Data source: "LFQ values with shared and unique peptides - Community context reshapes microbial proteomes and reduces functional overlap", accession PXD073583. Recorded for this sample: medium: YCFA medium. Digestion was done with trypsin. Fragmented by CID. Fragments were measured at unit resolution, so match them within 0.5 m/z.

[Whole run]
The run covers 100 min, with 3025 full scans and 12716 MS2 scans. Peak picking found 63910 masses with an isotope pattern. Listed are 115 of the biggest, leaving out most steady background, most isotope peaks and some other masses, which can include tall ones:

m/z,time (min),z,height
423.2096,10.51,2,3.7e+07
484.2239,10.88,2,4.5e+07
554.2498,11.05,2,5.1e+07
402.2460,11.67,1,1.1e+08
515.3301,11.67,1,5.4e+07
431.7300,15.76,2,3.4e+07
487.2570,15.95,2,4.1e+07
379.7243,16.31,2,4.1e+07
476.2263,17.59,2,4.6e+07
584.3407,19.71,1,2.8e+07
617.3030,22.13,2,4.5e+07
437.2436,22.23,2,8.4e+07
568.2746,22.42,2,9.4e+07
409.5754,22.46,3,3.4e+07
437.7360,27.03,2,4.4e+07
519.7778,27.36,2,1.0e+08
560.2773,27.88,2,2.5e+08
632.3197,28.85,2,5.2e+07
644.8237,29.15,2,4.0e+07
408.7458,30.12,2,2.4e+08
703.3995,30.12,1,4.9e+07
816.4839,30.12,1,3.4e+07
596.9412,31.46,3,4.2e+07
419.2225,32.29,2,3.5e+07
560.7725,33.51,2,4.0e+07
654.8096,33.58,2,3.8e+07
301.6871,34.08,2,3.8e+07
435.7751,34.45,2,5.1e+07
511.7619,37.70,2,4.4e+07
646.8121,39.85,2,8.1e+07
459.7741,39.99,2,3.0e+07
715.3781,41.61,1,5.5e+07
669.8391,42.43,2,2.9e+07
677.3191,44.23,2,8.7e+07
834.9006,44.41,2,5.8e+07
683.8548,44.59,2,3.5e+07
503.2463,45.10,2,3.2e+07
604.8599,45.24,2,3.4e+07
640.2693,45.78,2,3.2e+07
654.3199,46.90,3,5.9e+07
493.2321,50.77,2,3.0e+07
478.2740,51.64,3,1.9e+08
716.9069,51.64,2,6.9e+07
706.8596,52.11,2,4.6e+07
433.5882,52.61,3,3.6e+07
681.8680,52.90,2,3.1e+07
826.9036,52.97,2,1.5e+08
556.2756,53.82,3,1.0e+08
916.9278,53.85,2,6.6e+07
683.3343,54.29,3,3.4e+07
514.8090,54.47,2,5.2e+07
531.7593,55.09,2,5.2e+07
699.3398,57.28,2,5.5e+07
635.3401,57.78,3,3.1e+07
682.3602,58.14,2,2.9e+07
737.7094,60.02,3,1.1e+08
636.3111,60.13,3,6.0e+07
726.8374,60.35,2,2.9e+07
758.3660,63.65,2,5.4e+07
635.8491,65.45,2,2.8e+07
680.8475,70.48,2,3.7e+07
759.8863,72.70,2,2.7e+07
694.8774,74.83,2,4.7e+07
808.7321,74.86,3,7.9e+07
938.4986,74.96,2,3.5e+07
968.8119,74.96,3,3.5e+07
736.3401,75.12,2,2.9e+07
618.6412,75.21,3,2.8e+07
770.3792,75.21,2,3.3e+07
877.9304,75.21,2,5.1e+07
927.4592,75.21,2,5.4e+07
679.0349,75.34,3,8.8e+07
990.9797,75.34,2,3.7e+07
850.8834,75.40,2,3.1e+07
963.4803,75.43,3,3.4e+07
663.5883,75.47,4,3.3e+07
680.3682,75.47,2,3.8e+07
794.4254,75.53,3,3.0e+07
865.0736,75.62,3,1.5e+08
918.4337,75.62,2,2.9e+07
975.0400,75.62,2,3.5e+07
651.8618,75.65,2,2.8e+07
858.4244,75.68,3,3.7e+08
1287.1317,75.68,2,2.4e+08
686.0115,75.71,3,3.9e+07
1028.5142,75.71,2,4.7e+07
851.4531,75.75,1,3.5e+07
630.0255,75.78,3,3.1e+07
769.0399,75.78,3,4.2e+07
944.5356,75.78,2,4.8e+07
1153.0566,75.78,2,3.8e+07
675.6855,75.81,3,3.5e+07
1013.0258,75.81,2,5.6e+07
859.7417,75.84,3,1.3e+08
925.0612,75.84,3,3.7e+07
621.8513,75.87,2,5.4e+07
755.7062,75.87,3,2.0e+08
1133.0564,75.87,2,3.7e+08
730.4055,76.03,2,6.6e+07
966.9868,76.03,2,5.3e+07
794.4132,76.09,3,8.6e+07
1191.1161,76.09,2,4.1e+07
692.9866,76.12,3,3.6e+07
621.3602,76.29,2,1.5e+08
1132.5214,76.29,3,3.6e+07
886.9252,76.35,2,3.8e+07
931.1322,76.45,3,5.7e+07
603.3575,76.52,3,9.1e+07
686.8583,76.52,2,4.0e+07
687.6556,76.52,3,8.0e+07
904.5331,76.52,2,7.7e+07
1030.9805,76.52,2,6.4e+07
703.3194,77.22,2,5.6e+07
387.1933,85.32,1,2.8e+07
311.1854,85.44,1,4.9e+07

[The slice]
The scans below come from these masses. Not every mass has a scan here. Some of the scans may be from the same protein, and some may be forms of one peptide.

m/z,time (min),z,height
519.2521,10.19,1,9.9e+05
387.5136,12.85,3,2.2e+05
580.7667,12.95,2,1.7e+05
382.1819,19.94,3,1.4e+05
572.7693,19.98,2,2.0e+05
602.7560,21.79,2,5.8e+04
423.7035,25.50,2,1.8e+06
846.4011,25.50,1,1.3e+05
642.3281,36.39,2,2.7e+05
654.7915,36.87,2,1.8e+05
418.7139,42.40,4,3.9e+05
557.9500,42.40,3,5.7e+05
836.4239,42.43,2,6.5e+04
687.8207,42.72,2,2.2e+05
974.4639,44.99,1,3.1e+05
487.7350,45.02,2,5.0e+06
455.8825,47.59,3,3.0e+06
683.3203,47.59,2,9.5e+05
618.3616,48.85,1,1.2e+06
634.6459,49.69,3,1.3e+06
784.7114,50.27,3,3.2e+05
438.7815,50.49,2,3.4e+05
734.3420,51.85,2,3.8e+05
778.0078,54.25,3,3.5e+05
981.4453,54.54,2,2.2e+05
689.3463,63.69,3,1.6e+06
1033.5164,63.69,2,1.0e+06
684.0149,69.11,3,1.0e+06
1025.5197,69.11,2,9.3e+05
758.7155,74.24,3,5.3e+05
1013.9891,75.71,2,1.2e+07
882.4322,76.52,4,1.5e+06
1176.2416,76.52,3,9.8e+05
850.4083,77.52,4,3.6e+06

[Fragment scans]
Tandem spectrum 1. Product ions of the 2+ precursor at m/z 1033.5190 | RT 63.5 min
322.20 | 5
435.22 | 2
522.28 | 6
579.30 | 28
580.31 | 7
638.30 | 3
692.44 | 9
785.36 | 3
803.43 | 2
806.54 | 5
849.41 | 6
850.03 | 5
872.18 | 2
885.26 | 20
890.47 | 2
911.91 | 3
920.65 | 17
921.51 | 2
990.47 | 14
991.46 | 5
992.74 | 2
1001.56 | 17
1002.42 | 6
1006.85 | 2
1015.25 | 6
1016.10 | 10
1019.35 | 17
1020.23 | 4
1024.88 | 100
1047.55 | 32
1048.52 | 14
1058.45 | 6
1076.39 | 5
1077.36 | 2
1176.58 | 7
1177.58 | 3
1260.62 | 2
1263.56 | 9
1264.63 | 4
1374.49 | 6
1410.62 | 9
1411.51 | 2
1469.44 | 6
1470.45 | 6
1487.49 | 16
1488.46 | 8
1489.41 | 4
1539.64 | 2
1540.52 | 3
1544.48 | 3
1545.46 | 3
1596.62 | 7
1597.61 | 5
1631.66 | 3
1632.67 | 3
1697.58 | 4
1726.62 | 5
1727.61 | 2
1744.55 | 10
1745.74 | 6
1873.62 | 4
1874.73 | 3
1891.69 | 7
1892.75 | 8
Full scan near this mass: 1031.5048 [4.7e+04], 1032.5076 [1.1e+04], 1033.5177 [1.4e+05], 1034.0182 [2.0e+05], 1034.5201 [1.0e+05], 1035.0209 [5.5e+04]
Peak identities:
322.20	y2
435.22	y3
522.28	y4
579.30	y5
692.44	y6
806.54	y7
990.47	y9
1047.55	y10
1176.58	y11
1263.56	y12
1410.62	y13
1539.64	y14
1596.62	y15
1697.58	y16
849.41	y16++
885.26	y17++
920.65	y18++
803.43	b8
890.47	b9
1019.35	b10
1076.39	b11
1260.62	b13
1374.49	b14
1487.49	b15
1544.48	b16
1631.66	b17
1744.55	b18
1891.69	b19
638.30	b7-H2O
785.36	b8-H2O
872.18	b9-H2O
1001.56	b10-H2O
1058.45	b11-H2O
1726.62	b18-H2O
1024.88	p-H2O++
580.31	y5 isotope
1002.42	b10-H2O isotope
1020.23	b10 isotope
1048.52	y10 isotope
1077.36	b11 isotope
1177.58	y11 isotope
1264.63	y12 isotope
1411.51	y13 isotope
1488.46	b15 isotope
1545.46	b16 isotope
1597.61	y15 isotope
1632.67	b17 isotope
1745.74	b18 isotope
1892.75	b19 isotope
Ranking:
1) LLAATGEM(+15.99)SEGPSNIGSIFR (99%)

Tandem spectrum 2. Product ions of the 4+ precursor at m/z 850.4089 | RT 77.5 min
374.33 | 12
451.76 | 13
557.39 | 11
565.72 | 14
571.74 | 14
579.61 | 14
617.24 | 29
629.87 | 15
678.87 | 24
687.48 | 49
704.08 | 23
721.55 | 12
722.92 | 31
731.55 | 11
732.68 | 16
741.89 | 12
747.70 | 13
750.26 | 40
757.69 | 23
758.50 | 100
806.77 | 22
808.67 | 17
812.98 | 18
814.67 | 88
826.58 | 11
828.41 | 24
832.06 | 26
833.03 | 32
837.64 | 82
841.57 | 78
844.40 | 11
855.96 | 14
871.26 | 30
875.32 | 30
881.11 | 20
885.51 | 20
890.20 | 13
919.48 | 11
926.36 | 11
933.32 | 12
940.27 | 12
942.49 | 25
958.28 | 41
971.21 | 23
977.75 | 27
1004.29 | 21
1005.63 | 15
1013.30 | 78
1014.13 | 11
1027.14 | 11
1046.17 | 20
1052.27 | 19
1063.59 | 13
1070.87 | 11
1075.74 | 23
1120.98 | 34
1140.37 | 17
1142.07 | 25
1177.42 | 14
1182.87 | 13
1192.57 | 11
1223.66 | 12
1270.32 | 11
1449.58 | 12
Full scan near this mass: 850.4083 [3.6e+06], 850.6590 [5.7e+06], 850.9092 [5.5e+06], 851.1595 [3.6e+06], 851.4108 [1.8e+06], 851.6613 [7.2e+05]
Peak identities:
374.33	y3
617.24	y5
451.76	y8++
565.72	y10++
629.87	y11++
687.48	y12++
722.92	y13++
814.67	y15++
1120.98	y20++
1177.42	y21++
871.26	b8
958.28	b9
1449.58	b13
942.49	b17++
977.75	b18++
1013.30	b19++
1070.87	b20++
1192.57	b22++
940.27	b9-H2O
933.32	b17-H2O++
758.50	y14++ or b7
Ranking:
1) SDEAELLLSSIYQYASLAADQDLGNNENQAR (99%)

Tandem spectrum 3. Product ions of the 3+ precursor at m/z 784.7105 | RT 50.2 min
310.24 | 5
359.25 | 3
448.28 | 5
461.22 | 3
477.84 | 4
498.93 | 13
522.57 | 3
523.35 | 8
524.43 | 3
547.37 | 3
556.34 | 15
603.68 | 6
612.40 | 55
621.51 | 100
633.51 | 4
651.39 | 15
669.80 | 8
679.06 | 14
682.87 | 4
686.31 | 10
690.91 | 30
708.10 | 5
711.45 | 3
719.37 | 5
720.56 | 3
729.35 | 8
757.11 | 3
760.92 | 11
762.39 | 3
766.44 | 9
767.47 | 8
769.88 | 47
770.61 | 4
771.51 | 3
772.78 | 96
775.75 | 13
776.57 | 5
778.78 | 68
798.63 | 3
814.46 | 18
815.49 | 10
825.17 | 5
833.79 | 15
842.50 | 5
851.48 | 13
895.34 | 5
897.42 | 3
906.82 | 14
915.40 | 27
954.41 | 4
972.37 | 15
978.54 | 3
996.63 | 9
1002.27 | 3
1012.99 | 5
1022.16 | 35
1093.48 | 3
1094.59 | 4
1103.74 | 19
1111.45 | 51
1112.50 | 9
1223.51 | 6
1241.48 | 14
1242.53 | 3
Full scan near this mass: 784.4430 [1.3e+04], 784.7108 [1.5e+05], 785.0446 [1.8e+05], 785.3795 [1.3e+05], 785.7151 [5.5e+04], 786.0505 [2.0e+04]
Peak identities:
310.24	y2
523.35	y4
686.31	y5
814.46	y7
1241.48	y12
621.51	y12++
679.06	y13++
729.35	y14++
851.48	y16++
651.39	b6
895.34	b8
448.28	b8++
996.63	b9
498.93	b9++
1111.45	b10
556.34	b10++
690.91	b13++
719.37	b14++
769.88	b15++
833.79	b17++
1022.16	b20++
1103.74	b21++
897.42	y8-H2O
954.41	y9-H2O
1223.51	y12-H2O
612.40	y12-H2O++
669.80	y13-H2O++
978.54	b9-H2O
1093.48	b10-H2O
760.92	b15-H2O++
915.40	y8 or b18++
972.37	y9 or b19++
778.78	p-H2O+++
524.43	y4 isotope
815.49	y7 isotope
1112.50	b10 isotope
1242.53	y12 isotope
Ranking:
1) LVHTAEPFTDPGDGTGAYNVYK (99%)

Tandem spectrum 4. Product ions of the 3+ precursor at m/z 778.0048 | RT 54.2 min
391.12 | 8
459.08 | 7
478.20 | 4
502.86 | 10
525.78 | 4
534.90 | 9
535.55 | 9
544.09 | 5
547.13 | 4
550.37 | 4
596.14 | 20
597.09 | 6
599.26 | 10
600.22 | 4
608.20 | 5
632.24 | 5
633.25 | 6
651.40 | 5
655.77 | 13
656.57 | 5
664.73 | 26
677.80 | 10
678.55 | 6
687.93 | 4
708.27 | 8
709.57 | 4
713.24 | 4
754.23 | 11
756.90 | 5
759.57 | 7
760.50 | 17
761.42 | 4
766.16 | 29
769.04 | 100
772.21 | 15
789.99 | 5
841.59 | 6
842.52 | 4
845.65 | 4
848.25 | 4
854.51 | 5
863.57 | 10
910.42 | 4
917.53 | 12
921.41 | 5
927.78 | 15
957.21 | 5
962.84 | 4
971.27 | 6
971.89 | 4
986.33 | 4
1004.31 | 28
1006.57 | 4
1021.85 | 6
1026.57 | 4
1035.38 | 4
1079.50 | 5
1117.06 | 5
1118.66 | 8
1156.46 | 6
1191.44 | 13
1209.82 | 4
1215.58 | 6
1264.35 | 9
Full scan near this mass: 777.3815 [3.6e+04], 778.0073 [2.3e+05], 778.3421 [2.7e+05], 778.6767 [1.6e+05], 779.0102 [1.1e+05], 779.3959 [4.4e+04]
Peak identities:
391.12	y3
478.20	y4
754.23	y6
1004.31	y8
502.86	y8++
1264.35	y10
910.42	b8
534.90	b10++
1215.58	b11
608.20	b11++
664.73	b12++
708.27	b13++
789.99	b14++
863.57	b15++
927.78	b16++
1021.85	b18++
1079.50	b19++
986.33	y8-H2O
599.26	b11-H2O++
655.77	b12-H2O++
772.21	p-H2O+++
Ranking:
1) GEEHDLTQGTFISYM(+15.99)ESTDR (99%)

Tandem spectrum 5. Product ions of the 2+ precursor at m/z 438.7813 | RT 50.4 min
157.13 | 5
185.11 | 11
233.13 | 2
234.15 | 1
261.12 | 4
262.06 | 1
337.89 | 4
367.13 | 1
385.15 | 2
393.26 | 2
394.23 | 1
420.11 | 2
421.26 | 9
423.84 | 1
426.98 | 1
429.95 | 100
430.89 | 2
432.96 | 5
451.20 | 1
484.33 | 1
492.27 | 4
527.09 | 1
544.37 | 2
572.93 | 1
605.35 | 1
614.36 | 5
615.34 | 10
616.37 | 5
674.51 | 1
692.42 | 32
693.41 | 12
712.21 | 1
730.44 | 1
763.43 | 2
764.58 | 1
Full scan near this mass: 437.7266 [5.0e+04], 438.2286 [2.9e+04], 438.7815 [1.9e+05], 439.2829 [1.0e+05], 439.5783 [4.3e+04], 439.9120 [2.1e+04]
Peak identities:
393.26	y3
492.27	y4
692.42	y6
763.43	y7
185.11	b2
484.33	b5
730.44	b7
337.89	y6-H2O++
614.36	b6-NH3
157.13	a2
429.95	p-H2O++
693.41	y6 isotope
764.58	y7 isotope
Ranking:
1) LASLVFVK (99%)

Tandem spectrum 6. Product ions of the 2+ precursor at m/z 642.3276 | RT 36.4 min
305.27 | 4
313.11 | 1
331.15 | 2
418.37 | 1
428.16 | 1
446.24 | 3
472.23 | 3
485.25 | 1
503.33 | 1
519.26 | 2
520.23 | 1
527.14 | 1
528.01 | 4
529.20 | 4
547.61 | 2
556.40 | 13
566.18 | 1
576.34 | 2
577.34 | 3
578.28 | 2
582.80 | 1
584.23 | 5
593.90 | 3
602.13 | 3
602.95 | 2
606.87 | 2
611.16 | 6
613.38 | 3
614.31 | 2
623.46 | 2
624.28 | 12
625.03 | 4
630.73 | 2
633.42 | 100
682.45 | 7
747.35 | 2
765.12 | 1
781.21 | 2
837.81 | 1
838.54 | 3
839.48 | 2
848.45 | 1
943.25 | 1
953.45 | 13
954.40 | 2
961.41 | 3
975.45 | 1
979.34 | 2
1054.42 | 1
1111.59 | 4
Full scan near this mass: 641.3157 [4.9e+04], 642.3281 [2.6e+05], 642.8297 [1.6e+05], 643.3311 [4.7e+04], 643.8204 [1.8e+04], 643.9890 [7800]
Peak identities:
305.27	y3
519.26	y5
682.45	y6
838.54	y8
953.45	y9
528.01	y10++
1111.59	y11
556.40	y11++
606.87	y12++
331.15	b4
446.24	b5
602.13	b7
584.23	b7-H2O
961.41	b10-H2O
633.42	p-H2O++
602.95	b7 isotope
839.48	y8 isotope
954.40	y9 isotope
Ranking:
1) ATGTN(+0.98)GVYTIGTK (99%)

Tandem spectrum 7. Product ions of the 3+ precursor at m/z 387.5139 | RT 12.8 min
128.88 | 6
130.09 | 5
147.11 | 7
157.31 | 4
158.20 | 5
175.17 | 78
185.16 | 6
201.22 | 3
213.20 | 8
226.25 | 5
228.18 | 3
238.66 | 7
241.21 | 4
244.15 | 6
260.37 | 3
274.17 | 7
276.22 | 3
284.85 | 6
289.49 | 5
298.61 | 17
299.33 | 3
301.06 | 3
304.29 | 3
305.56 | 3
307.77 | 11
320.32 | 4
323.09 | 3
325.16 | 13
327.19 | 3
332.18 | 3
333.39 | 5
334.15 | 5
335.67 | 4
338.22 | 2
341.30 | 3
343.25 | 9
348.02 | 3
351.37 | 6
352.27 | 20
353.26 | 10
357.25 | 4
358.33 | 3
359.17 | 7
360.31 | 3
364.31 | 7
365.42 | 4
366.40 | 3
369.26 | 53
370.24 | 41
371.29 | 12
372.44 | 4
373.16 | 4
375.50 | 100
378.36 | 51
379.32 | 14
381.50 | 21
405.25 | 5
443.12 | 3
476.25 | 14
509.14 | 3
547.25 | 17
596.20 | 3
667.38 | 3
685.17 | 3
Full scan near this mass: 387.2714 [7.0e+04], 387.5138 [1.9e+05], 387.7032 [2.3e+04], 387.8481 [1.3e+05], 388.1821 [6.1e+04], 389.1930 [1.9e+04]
Peak identities:
147.11	y1
276.22	y2
405.25	y3
476.25	y4
547.25	y5
307.77	b5++
343.25	b6++
378.36	b7++
298.61	b5-H2O++
381.50	p-H2O+++
Ranking:
1) EHM(+15.99)LSAAEEK (95%)

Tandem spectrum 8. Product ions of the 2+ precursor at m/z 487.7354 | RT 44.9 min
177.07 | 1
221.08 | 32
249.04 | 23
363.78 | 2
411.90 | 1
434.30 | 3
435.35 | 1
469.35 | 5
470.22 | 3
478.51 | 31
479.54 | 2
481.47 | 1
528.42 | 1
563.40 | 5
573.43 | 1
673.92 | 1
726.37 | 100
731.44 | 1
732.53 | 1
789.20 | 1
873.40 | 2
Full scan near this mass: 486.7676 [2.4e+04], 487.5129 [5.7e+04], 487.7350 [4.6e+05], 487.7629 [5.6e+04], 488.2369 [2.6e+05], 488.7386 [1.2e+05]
Peak identities:
434.30	y3
563.40	y4
726.37	y5
363.78	y5++
249.04	b2
221.08	a2
478.51	p-H2O++
435.35	y3 isotope
Ranking:
1) TFYETWK (98%)

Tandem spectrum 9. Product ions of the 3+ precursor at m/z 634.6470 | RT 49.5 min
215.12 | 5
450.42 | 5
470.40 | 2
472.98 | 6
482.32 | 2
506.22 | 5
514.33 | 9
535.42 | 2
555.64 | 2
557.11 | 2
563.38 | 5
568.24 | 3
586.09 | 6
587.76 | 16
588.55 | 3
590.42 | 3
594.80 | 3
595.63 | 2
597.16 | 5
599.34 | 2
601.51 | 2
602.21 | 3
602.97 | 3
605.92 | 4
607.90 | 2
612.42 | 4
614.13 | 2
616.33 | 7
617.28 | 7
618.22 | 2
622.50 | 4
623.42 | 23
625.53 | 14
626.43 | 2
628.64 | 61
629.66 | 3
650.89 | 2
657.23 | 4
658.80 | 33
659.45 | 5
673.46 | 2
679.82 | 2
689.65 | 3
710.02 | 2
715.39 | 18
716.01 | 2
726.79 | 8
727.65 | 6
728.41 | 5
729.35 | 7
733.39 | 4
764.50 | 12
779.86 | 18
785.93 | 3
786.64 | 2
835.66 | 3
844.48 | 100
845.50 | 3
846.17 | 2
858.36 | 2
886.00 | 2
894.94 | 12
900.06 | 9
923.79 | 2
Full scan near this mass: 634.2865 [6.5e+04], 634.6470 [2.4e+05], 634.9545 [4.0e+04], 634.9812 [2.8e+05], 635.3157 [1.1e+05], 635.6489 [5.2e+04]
Peak identities:
514.33	y10++
587.76	y11++
623.42	y12++
658.80	y13++
715.39	y14++
779.86	y15++
844.48	y16++
894.94	y17++
215.12	b2
472.98	b4
586.09	b5
657.23	b6
599.34	b11++
568.24	b5-H2O
628.64	p-H2O+++
Ranking:
1) LTEEIAAFQGHVGESADK (99%)

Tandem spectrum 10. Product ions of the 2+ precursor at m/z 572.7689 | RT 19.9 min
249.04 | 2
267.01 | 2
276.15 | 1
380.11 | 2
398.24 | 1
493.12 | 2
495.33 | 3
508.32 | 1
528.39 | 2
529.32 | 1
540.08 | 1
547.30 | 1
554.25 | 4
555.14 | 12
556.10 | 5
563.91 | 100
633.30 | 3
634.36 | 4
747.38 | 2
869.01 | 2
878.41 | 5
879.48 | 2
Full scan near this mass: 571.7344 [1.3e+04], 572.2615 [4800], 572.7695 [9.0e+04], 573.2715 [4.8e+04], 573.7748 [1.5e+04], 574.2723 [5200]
Peak identities:
276.15	y2
634.36	y6
747.38	y7
878.41	y8
249.04	b2-H2O
380.11	b3-H2O
563.91	p-H2O++
879.48	y8 isotope
Ranking:
1) EHMLSAAEEK (99%)

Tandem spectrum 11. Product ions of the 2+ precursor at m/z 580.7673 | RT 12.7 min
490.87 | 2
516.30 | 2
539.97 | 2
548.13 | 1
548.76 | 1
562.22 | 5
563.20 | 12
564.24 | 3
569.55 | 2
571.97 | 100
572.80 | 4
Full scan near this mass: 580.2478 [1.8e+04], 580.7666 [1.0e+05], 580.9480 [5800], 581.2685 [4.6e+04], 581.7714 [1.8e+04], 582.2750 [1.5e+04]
Peak identities:
571.97	p-H2O++
Ranking:
1) EHM(+15.99)LSAAEEK (60%)

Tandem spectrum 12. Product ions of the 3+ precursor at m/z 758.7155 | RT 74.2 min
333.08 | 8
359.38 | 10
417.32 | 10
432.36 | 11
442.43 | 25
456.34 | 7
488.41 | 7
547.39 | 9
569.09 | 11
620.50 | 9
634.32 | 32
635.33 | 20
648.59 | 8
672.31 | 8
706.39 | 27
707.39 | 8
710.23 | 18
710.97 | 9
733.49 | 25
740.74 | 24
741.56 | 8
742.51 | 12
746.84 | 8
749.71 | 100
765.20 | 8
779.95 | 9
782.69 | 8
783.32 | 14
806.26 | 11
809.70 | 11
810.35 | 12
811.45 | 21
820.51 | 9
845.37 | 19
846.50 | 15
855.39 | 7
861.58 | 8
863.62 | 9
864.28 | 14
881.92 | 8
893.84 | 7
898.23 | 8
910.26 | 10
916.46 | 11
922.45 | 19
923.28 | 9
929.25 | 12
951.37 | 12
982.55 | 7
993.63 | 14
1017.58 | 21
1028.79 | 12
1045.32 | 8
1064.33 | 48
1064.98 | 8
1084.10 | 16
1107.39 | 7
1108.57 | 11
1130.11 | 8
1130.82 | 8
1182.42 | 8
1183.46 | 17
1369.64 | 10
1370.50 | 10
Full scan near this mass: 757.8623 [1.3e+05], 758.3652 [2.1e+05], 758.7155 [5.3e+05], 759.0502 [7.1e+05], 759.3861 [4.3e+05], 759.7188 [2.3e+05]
Peak identities: -
Ranking: not identified

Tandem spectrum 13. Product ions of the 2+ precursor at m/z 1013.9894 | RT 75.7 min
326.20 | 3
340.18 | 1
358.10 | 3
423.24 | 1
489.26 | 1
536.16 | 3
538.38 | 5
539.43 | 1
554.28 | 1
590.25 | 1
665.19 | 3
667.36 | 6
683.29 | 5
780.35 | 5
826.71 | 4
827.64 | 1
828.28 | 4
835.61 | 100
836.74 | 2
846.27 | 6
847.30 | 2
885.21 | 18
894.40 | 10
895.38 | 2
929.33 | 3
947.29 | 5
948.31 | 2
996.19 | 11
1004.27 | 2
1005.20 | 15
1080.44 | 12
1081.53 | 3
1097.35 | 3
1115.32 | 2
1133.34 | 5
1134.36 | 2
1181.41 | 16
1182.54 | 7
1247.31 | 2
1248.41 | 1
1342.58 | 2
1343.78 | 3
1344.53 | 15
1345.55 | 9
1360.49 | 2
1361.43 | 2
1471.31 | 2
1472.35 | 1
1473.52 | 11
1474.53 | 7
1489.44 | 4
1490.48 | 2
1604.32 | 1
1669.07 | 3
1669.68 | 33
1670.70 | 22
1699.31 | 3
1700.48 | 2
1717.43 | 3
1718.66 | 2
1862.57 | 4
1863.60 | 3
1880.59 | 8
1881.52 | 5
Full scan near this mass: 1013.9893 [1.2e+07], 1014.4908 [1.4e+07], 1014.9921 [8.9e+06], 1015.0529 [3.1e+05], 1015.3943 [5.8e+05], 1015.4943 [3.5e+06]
Peak identities:
423.24	y3
538.38	y4
667.36	y5
780.35	y6
894.40	y7
1080.44	y8
1181.41	y9
1344.53	y10
1473.52	y11
1669.68	y13
835.61	y13++
885.21	y14++
358.10	b3
683.29	b6
846.27	b7
947.29	b8
1133.34	b9
1247.31	b10
1360.49	b11
1489.44	b12
1880.59	b15
536.16	b5-H2O
665.19	b6-H2O
828.28	b7-H2O
929.33	b8-H2O
1115.32	b9-H2O
1342.58	b11-H2O
1862.57	b15-H2O
1005.20	p-H2O++
539.43	y4 isotope
847.30	b7 isotope
895.38	y7 isotope
948.31	b8 isotope
1081.53	y8 isotope
1134.36	b9 isotope
1182.54	y9 isotope
1248.41	b10 isotope
1345.55	y10 isotope
1361.43	b11 isotope
1474.53	y11 isotope
1490.48	b12 isotope
1670.70	y13 isotope
1881.52	b15 isotope
Ranking:
1) EEVPVEYTWNLEDLYK (99%)

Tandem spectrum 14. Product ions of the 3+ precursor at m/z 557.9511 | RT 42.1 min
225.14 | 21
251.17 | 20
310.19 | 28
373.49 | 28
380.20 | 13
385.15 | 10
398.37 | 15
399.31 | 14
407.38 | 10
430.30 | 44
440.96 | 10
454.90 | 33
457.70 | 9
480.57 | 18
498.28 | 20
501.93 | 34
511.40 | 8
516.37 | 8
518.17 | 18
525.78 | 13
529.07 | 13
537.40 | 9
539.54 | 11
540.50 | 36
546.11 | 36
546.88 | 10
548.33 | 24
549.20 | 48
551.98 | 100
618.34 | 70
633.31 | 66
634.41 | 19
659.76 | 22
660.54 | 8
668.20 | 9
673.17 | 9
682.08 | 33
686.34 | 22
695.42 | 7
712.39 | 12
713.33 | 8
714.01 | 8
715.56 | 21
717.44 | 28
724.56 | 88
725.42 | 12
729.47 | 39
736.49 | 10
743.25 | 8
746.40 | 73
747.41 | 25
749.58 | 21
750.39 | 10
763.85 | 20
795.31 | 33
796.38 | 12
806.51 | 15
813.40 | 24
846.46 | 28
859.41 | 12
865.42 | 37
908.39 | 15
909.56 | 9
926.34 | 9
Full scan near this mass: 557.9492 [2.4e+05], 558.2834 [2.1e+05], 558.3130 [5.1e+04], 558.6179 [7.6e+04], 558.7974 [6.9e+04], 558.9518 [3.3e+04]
Peak identities:
310.19	y2
518.17	y4
633.31	y5
746.40	y6
859.41	y7
430.30	y7++
516.37	y9++
724.56	y13++
225.14	b2
712.39	b7
813.40	b8
407.38	b8++
926.34	b9
682.08	b13++
398.37	b8-H2O++
454.90	b9-H2O++ or b13+++
551.98	p-H2O+++
634.41	y5 isotope
747.41	y6 isotope
Ranking:
1) SHESLSATILDAHYK (99%)

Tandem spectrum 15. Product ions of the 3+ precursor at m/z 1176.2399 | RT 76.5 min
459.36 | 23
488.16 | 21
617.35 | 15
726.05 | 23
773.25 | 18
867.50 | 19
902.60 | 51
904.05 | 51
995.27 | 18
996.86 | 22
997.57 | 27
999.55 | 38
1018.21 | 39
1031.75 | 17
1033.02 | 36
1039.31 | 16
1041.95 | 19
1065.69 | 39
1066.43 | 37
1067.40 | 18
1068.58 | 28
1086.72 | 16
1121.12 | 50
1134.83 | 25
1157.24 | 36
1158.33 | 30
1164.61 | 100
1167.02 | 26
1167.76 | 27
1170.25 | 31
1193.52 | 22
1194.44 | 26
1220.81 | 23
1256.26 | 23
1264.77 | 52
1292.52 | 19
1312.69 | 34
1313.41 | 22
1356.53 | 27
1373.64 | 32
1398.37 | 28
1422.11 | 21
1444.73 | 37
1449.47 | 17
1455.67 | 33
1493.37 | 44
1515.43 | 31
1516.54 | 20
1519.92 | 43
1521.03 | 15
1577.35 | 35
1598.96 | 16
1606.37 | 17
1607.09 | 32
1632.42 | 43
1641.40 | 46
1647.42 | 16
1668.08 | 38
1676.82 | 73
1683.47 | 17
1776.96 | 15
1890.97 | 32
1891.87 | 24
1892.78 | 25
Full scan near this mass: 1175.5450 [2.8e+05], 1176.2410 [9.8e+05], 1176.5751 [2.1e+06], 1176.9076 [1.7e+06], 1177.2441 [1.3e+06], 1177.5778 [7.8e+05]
Relative to scan 2, this peptide measures about 128.09 Da heavier. The peaks in common include scan 2's y5 and y20++. Moved by the same mass, divided by the ion's charge: scan 2's b8 to 999.55 (b9 here), b9 to 1086.72 (b10 here), b18++ to 1041.95 (b19++ here).
Peak identities:
488.16	y4
617.35	y5
902.60	y8
1373.64	y12
1444.73	y13
1515.43	y14
1039.31	y19++
1121.12	y20++
1264.77	y23++
1598.96	y29++
773.25	b7
999.55	b9
1086.72	b10
1041.95	b19++
1313.41	b24++
1455.67	b27++
1577.35	b29++
1641.40	b30++
1676.82	b31++
1356.53	y12-NH3
1647.42	y30-H2O++
1033.02	b19-H2O++
1632.42	b30-H2O++
997.57	y9-H2O or b18-H2O++
1068.58	b10-H2O or b20-H2O++
1170.25	p-H2O+++
1516.54	y14 isotope
Ranking:
1) KSDEAELLLSSIYQYASLAADQDLGNNENQAR (99%)

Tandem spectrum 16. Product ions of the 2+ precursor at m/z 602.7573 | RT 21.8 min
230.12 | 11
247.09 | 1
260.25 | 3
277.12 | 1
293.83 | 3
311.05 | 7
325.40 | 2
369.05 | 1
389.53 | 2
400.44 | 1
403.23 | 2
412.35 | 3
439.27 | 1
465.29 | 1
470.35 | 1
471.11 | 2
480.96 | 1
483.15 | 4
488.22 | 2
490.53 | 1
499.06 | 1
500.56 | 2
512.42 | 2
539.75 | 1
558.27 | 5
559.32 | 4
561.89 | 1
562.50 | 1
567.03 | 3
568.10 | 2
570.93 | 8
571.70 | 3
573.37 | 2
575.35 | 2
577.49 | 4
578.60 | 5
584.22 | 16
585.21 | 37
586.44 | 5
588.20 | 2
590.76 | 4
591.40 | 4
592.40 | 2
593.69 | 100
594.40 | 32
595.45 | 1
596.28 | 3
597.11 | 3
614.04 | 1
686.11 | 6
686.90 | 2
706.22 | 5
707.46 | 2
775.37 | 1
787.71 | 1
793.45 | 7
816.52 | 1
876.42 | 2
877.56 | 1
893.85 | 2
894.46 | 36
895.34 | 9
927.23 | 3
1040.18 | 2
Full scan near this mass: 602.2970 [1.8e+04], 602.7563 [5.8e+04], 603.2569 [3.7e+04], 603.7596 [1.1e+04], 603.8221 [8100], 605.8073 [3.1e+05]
Peak identities:
260.25	y2
591.40	y5
793.45	y7
894.46	y8
311.05	b2
412.35	b3
573.37	y5-H2O
876.42	y8-H2O
596.28	b5-H2O
927.23	b8-H2O
593.69	p-H2O++
592.40	y5 isotope
877.56	y8-H2O isotope
895.34	y8 isotope
Ranking:
1) YM(+15.99)TSDSDEIK (99%)

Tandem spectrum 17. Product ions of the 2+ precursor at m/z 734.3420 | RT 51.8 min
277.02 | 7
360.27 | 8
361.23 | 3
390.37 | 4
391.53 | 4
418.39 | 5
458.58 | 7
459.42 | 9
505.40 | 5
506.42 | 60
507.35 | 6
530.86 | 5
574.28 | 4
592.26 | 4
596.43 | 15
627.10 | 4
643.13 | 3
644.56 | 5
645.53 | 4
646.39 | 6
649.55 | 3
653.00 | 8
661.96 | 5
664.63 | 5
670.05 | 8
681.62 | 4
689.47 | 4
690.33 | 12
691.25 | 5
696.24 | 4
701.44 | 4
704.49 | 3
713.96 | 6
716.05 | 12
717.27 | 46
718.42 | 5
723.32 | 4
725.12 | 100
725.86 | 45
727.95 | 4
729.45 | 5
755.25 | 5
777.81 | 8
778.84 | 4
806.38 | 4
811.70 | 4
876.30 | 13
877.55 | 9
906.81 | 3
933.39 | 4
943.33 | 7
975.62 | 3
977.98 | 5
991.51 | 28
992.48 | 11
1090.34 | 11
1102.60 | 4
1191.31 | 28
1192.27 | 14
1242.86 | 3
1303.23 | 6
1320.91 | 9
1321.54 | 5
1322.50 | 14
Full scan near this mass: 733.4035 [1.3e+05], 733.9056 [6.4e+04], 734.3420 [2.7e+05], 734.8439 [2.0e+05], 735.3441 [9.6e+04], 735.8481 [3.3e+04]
Peak identities:
690.33	y6
876.30	y8
991.51	y9
1090.34	y10
1191.31	y11
596.43	y11++
653.00	y12++
277.02	b2
592.26	b5
1321.54	b12
360.27	b3-H2O
574.28	b5-H2O
725.12	p-H2O++
691.25	y6 isotope
992.48	y9 isotope
1192.27	y11 isotope
Ranking:
1) YLTVDADNADGWK (99%)

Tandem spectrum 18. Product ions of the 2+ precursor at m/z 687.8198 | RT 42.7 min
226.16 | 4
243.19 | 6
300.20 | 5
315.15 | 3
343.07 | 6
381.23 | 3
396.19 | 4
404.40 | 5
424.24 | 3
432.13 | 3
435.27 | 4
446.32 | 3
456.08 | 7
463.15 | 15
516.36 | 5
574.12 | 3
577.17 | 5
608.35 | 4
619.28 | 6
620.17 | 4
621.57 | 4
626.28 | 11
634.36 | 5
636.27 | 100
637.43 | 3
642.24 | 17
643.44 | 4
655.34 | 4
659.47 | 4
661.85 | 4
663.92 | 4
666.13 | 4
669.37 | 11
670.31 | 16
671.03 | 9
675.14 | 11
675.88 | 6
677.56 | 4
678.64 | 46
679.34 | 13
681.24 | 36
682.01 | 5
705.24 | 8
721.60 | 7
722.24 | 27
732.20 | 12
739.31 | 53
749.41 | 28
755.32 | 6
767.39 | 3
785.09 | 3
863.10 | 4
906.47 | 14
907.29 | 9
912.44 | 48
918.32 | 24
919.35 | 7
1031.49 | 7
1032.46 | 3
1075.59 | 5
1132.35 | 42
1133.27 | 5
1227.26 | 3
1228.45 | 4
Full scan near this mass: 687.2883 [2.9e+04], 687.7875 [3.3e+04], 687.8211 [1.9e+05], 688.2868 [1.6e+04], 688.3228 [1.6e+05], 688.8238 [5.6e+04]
Peak identities:
424.24	y3
636.27	y5
749.41	y6
912.44	y7
1075.59	y8
1132.35	y9
243.19	b2
300.20	b3
463.15	b4
626.28	b5
739.31	b6
1228.45	b10
619.28	y5-NH3
226.16	b2-NH3
608.35	b5-H2O
722.24	b6-NH3
435.27	a4
678.64	p-H2O++
637.43	y5 isotope
1133.27	y9 isotope
Ranking:
1) NQGYYIPDNYK (99%)

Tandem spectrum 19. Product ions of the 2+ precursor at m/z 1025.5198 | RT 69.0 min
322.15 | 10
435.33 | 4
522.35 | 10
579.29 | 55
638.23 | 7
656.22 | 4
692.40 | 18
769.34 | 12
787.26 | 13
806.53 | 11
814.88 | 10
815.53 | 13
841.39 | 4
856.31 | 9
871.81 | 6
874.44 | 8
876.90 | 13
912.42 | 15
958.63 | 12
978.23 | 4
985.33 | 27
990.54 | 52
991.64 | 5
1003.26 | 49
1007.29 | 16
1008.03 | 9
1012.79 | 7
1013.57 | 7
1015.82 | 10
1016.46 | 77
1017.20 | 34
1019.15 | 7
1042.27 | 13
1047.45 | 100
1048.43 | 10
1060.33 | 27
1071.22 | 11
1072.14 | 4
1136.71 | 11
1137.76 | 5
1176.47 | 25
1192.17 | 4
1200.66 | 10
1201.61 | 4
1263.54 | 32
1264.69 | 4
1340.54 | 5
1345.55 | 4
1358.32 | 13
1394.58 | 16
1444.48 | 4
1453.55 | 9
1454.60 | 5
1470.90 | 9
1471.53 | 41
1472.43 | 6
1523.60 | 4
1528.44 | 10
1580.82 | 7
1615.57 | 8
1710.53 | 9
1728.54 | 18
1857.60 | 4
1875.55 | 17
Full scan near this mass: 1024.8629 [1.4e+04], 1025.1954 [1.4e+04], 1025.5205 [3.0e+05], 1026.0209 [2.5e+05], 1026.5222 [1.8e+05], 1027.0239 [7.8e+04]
Compared with scan 1, this peptide measures about 16.00 Da lighter. Recurring here: that scan's y4, y5, y6, y7, y9, y10, y11 and y12. Shifted by that mass: scan 1's b8 to 787.26, b9 to 874.44, b10 to 1003.26, b11 to 1060.33, b14 to 1358.32.
Peak identities:
322.15	y2
435.33	y3
522.35	y4
579.29	y5
692.40	y6
806.53	y7
990.54	y9
1047.45	y10
1176.47	y11
1263.54	y12
1394.58	y13
1523.60	y14
1580.82	y15
841.39	y16++
876.90	y17++
912.42	y18++
656.22	b7
787.26	b8
874.44	b9
1003.26	b10
1060.33	b11
1358.32	b14
1471.53	b15
1528.44	b16
1615.57	b17
1728.54	b18
1875.55	b19
638.23	b7-H2O
769.34	b8-H2O
856.31	b9-H2O
985.33	b10-H2O
1042.27	b11-H2O
1340.54	b14-H2O
1453.55	b15-H2O
1710.53	b18-H2O
1857.60	b19-H2O
1016.46	p-H2O++
1017.20	p-NH3++
991.64	y9 isotope
1048.43	y10 isotope
1264.69	y12 isotope
1472.43	b15 isotope
Ranking:
1) LLAATGEMSEGPSNIGSIFR (99%)

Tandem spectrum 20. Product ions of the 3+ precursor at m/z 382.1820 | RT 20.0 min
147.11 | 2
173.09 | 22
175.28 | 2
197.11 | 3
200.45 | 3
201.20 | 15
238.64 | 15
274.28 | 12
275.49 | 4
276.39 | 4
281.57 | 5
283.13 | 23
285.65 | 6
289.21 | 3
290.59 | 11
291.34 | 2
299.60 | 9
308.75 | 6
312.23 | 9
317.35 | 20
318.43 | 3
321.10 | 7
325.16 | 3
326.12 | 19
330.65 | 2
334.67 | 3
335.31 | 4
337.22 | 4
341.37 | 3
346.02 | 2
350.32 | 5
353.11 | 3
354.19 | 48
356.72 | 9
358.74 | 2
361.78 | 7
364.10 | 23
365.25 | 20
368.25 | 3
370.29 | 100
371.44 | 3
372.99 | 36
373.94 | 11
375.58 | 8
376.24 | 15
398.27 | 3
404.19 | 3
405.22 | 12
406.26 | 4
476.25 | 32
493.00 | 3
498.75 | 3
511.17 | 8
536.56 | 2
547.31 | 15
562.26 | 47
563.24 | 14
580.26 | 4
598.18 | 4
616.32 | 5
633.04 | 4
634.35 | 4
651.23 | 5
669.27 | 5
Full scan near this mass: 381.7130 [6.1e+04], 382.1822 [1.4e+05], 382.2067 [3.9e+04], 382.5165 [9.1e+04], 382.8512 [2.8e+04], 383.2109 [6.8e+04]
Compared with scan 7, this peptide measures about 16.00 Da lighter. Shared peaks include that scan's y1, y3, y4 and y5. Moved by the same mass, divided by the ion's charge: that scan's b5++ to 299.60.
Peak identities:
147.11	y1
405.22	y3
476.25	y4
238.64	y4++
547.31	y5
274.28	y5++
634.35	y6
398.27	b3
511.17	b4
598.18	b5
299.60	b5++
669.27	b6
326.12	b6-H2O++
370.29	a3
376.24	p-H2O+++
406.26	y3 isotope
Ranking:
1) EHMLSAAEEK (99%)

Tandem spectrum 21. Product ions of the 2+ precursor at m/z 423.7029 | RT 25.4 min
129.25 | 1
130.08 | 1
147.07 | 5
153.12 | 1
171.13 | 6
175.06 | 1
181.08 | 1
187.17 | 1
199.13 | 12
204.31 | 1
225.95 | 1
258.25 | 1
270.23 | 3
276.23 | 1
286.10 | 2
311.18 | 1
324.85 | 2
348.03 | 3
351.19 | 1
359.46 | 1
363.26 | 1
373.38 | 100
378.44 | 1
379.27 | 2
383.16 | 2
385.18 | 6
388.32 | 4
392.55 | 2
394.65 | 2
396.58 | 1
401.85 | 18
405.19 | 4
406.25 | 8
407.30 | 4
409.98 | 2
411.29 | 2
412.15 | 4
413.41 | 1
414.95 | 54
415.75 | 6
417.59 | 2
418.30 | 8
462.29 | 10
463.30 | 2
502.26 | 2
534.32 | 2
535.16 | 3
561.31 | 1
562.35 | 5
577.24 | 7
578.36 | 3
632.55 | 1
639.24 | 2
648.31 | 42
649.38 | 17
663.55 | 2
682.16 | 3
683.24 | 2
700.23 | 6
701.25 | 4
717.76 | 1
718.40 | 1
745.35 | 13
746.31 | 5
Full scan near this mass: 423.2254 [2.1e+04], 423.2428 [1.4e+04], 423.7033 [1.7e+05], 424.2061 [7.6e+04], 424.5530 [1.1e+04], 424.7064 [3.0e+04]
Peak identities:
147.07	y1
462.29	y3
577.24	y4
648.31	y5
324.85	y5++
745.35	y6
373.38	y6++
199.13	b2
270.23	b3
385.18	b4
700.23	b6
171.13	a2
414.95	p-H2O++
463.30	y3 isotope
578.36	y4 isotope
649.38	y5 isotope
701.25	b6 isotope
746.31	y6 isotope
Ranking:
1) TPADWEK (95%)

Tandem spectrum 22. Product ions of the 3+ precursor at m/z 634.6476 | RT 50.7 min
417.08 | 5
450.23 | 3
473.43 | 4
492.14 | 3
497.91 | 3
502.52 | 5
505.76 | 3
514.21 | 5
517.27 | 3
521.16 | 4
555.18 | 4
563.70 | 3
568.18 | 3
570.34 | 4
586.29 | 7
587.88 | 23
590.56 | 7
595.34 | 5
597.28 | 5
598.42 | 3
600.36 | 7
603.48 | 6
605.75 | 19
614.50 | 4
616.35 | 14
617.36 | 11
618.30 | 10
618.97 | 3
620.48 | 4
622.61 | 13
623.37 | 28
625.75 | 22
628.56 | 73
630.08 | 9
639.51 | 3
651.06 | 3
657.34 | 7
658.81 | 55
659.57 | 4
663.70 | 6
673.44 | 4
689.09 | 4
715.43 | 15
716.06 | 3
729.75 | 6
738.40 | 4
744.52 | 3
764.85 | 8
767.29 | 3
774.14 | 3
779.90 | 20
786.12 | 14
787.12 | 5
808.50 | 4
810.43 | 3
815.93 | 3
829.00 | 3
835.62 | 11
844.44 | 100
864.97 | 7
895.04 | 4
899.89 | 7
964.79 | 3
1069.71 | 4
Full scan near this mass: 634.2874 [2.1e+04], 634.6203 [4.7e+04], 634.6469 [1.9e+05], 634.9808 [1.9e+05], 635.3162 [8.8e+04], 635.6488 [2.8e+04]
The same precursor as scan 9. The peaks in common include scan 9's b5, b6, y11++, y12++, y13++, y14++, y15++ and y16++.
Peak identities:
450.23	y9++
587.88	y11++
623.37	y12++
658.81	y13++
715.43	y14++
779.90	y15++
844.44	y16++
586.29	b5
657.34	b6
835.62	y16-H2O++
628.56	p-H2O+++
Ranking:
1) LTEEIAAFQGHVGESADK (99%)

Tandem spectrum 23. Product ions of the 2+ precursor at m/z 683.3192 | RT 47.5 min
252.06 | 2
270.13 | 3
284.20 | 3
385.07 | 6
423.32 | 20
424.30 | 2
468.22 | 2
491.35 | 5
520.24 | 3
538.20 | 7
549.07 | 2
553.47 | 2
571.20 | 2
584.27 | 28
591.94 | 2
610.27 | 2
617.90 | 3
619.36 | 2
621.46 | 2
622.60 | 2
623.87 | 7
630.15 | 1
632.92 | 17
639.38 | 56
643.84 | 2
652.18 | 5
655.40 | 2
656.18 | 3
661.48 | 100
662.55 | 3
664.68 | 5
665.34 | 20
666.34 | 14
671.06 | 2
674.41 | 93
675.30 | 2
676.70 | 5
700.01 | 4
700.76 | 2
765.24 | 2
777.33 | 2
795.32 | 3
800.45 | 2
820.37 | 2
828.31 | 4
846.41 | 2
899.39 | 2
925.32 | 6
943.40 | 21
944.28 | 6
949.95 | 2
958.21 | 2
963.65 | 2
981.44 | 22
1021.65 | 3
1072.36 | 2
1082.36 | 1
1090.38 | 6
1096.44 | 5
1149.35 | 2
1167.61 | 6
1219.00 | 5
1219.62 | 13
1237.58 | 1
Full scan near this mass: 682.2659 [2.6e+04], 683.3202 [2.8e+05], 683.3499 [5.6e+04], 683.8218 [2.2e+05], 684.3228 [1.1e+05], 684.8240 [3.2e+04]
Compared with scan 21, the neutral mass is about 519.23 Da heavier. Recurring here: that scan's b3 and b4. Moved by the same mass, divided by the ion's charge: scan 21's b6 to 1219.62 (b10 here), y3 to 981.44 (y7 here), y4 to 1096.44 (y8 here), y5 to 1167.61 (y9 here), y5++ to 584.27 (y9++ here).
Peak identities:
423.32	y3
538.20	y4
795.32	y6
981.44	y7
491.35	y7++
1096.44	y8
1167.61	y9
584.27	y9++
632.92	y10++
270.13	b3
385.07	b4
571.20	b5
828.31	b7
943.40	b8
1090.38	b9
1219.62	b10
520.24	y4-H2O
252.06	b3-H2O
925.32	b8-H2O
800.45	a7
674.41	p-H2O++
424.30	y3 isotope
944.28	b8 isotope
Ranking:
1) TPADWEKDFEK (99%)

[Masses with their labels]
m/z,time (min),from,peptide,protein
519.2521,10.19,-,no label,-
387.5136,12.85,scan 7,EHM(+15.99)LSAAEEK,Oligopeptidase F (A0A1M5QH76)
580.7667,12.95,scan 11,EHM(+15.99)LSAAEEK (uncertain),"Oligopeptidase F (A0A1M5QH76), if the peptide is right"
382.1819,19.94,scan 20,EHMLSAAEEK,Oligopeptidase F (A0A1M5QH76)
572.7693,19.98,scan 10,EHMLSAAEEK,Oligopeptidase F (A0A1M5QH76)
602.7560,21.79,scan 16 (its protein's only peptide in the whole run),YM(+15.99)TSDSDEIK,Transglutaminase-like superfamily protein (A0A1M6CF70) (rests on one peptide)
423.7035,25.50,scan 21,TPADWEK,Oligopeptidase F (A0A1M5QH76)
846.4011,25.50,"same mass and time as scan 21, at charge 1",TPADWEK,Oligopeptidase F (A0A1M5QH76)
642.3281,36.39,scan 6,ATGTN(+0.98)GVYTIGTK,Beta-xylanase (A0A1M6B0Z7)
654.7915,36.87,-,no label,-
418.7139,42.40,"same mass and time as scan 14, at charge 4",SHESLSATILDAHYK,Oligopeptidase F (A0A1M5QH76)
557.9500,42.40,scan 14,SHESLSATILDAHYK,Oligopeptidase F (A0A1M5QH76)
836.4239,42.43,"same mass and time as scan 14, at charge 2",SHESLSATILDAHYK,Oligopeptidase F (A0A1M5QH76)
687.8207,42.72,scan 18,NQGYYIPDNYK,Beta-xylanase (A0A1M6B0Z7)
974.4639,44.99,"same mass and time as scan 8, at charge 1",TFYETWK,Oligopeptidase F (A0A1M5QH76)
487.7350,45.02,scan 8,TFYETWK,Oligopeptidase F (A0A1M5QH76)
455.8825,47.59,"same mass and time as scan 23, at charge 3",TPADWEKDFEK,Oligopeptidase F (A0A1M5QH76)
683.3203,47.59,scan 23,TPADWEKDFEK,Oligopeptidase F (A0A1M5QH76)
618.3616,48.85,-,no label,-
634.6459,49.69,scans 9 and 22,LTEEIAAFQGHVGESADK,Oligopeptidase F (A0A1M5QH76)
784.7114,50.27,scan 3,LVHTAEPFTDPGDGTGAYNVYK,"ABC-type glycerol-3-phosphate transport system, substrate-binding protein (A0A1M6APG3)"
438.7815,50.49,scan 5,LASLVFVK,"ABC-type glycerol-3-phosphate transport system, substrate-binding protein (A0A1M6APG3)"
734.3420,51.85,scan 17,YLTVDADNADGWK,Beta-xylanase (A0A1M6B0Z7)
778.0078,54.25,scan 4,GEEHDLTQGTFISYM(+15.99)ESTDR,Oligopeptidase F (A0A1M5QH76)
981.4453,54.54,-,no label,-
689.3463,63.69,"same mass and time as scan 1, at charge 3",LLAATGEM(+15.99)SEGPSNIGSIFR,Oligopeptidase F (A0A1M5QH76)
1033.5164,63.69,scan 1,LLAATGEM(+15.99)SEGPSNIGSIFR,Oligopeptidase F (A0A1M5QH76)
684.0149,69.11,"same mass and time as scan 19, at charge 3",LLAATGEMSEGPSNIGSIFR,Oligopeptidase F (A0A1M5QH76)
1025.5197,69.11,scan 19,LLAATGEMSEGPSNIGSIFR,Oligopeptidase F (A0A1M5QH76)
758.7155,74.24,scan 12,no label,-
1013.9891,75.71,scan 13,EEVPVEYTWNLEDLYK,Oligopeptidase F (A0A1M5QH76)
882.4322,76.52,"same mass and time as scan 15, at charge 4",KSDEAELLLSSIYQYASLAADQDLGNNENQAR,Oligopeptidase F (A0A1M5QH76)
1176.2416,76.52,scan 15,KSDEAELLLSSIYQYASLAADQDLGNNENQAR,Oligopeptidase F (A0A1M5QH76)
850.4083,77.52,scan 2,SDEAELLLSSIYQYASLAADQDLGNNENQAR,Oligopeptidase F (A0A1M5QH76)

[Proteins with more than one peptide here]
- Scans 1, 2, 4, 7, 8, 9, 10, 13, 14, 15, 19, 20, 21, 22 and 23: 11 peptides of Oligopeptidase F (SAMN02745229_00304, A0A1M5QH76, Butyrivibrio fibrisolvens). These scans cover residues 10-36, 40-57, 64-95, 150-179, 193-212 and 221-242 of its 599 residues. Scan 11 may belong here too.
- Scans 3 and 5: 2 peptides of ABC-type glycerol-3-phosphate transport system, substrate-binding protein (SAMN02745229_02996, A0A1M6APG3, Butyrivibrio fibrisolvens). These scans cover residues 261-282 and 372-379 of its 485 residues.
- Scans 6, 17 and 18: 3 peptides of Beta-xylanase (SAMN02745229_03062, A0A1M6B0Z7, Butyrivibrio fibrisolvens). These scans cover residues 102-112, 432-444 and 510-522 of its 685 residues.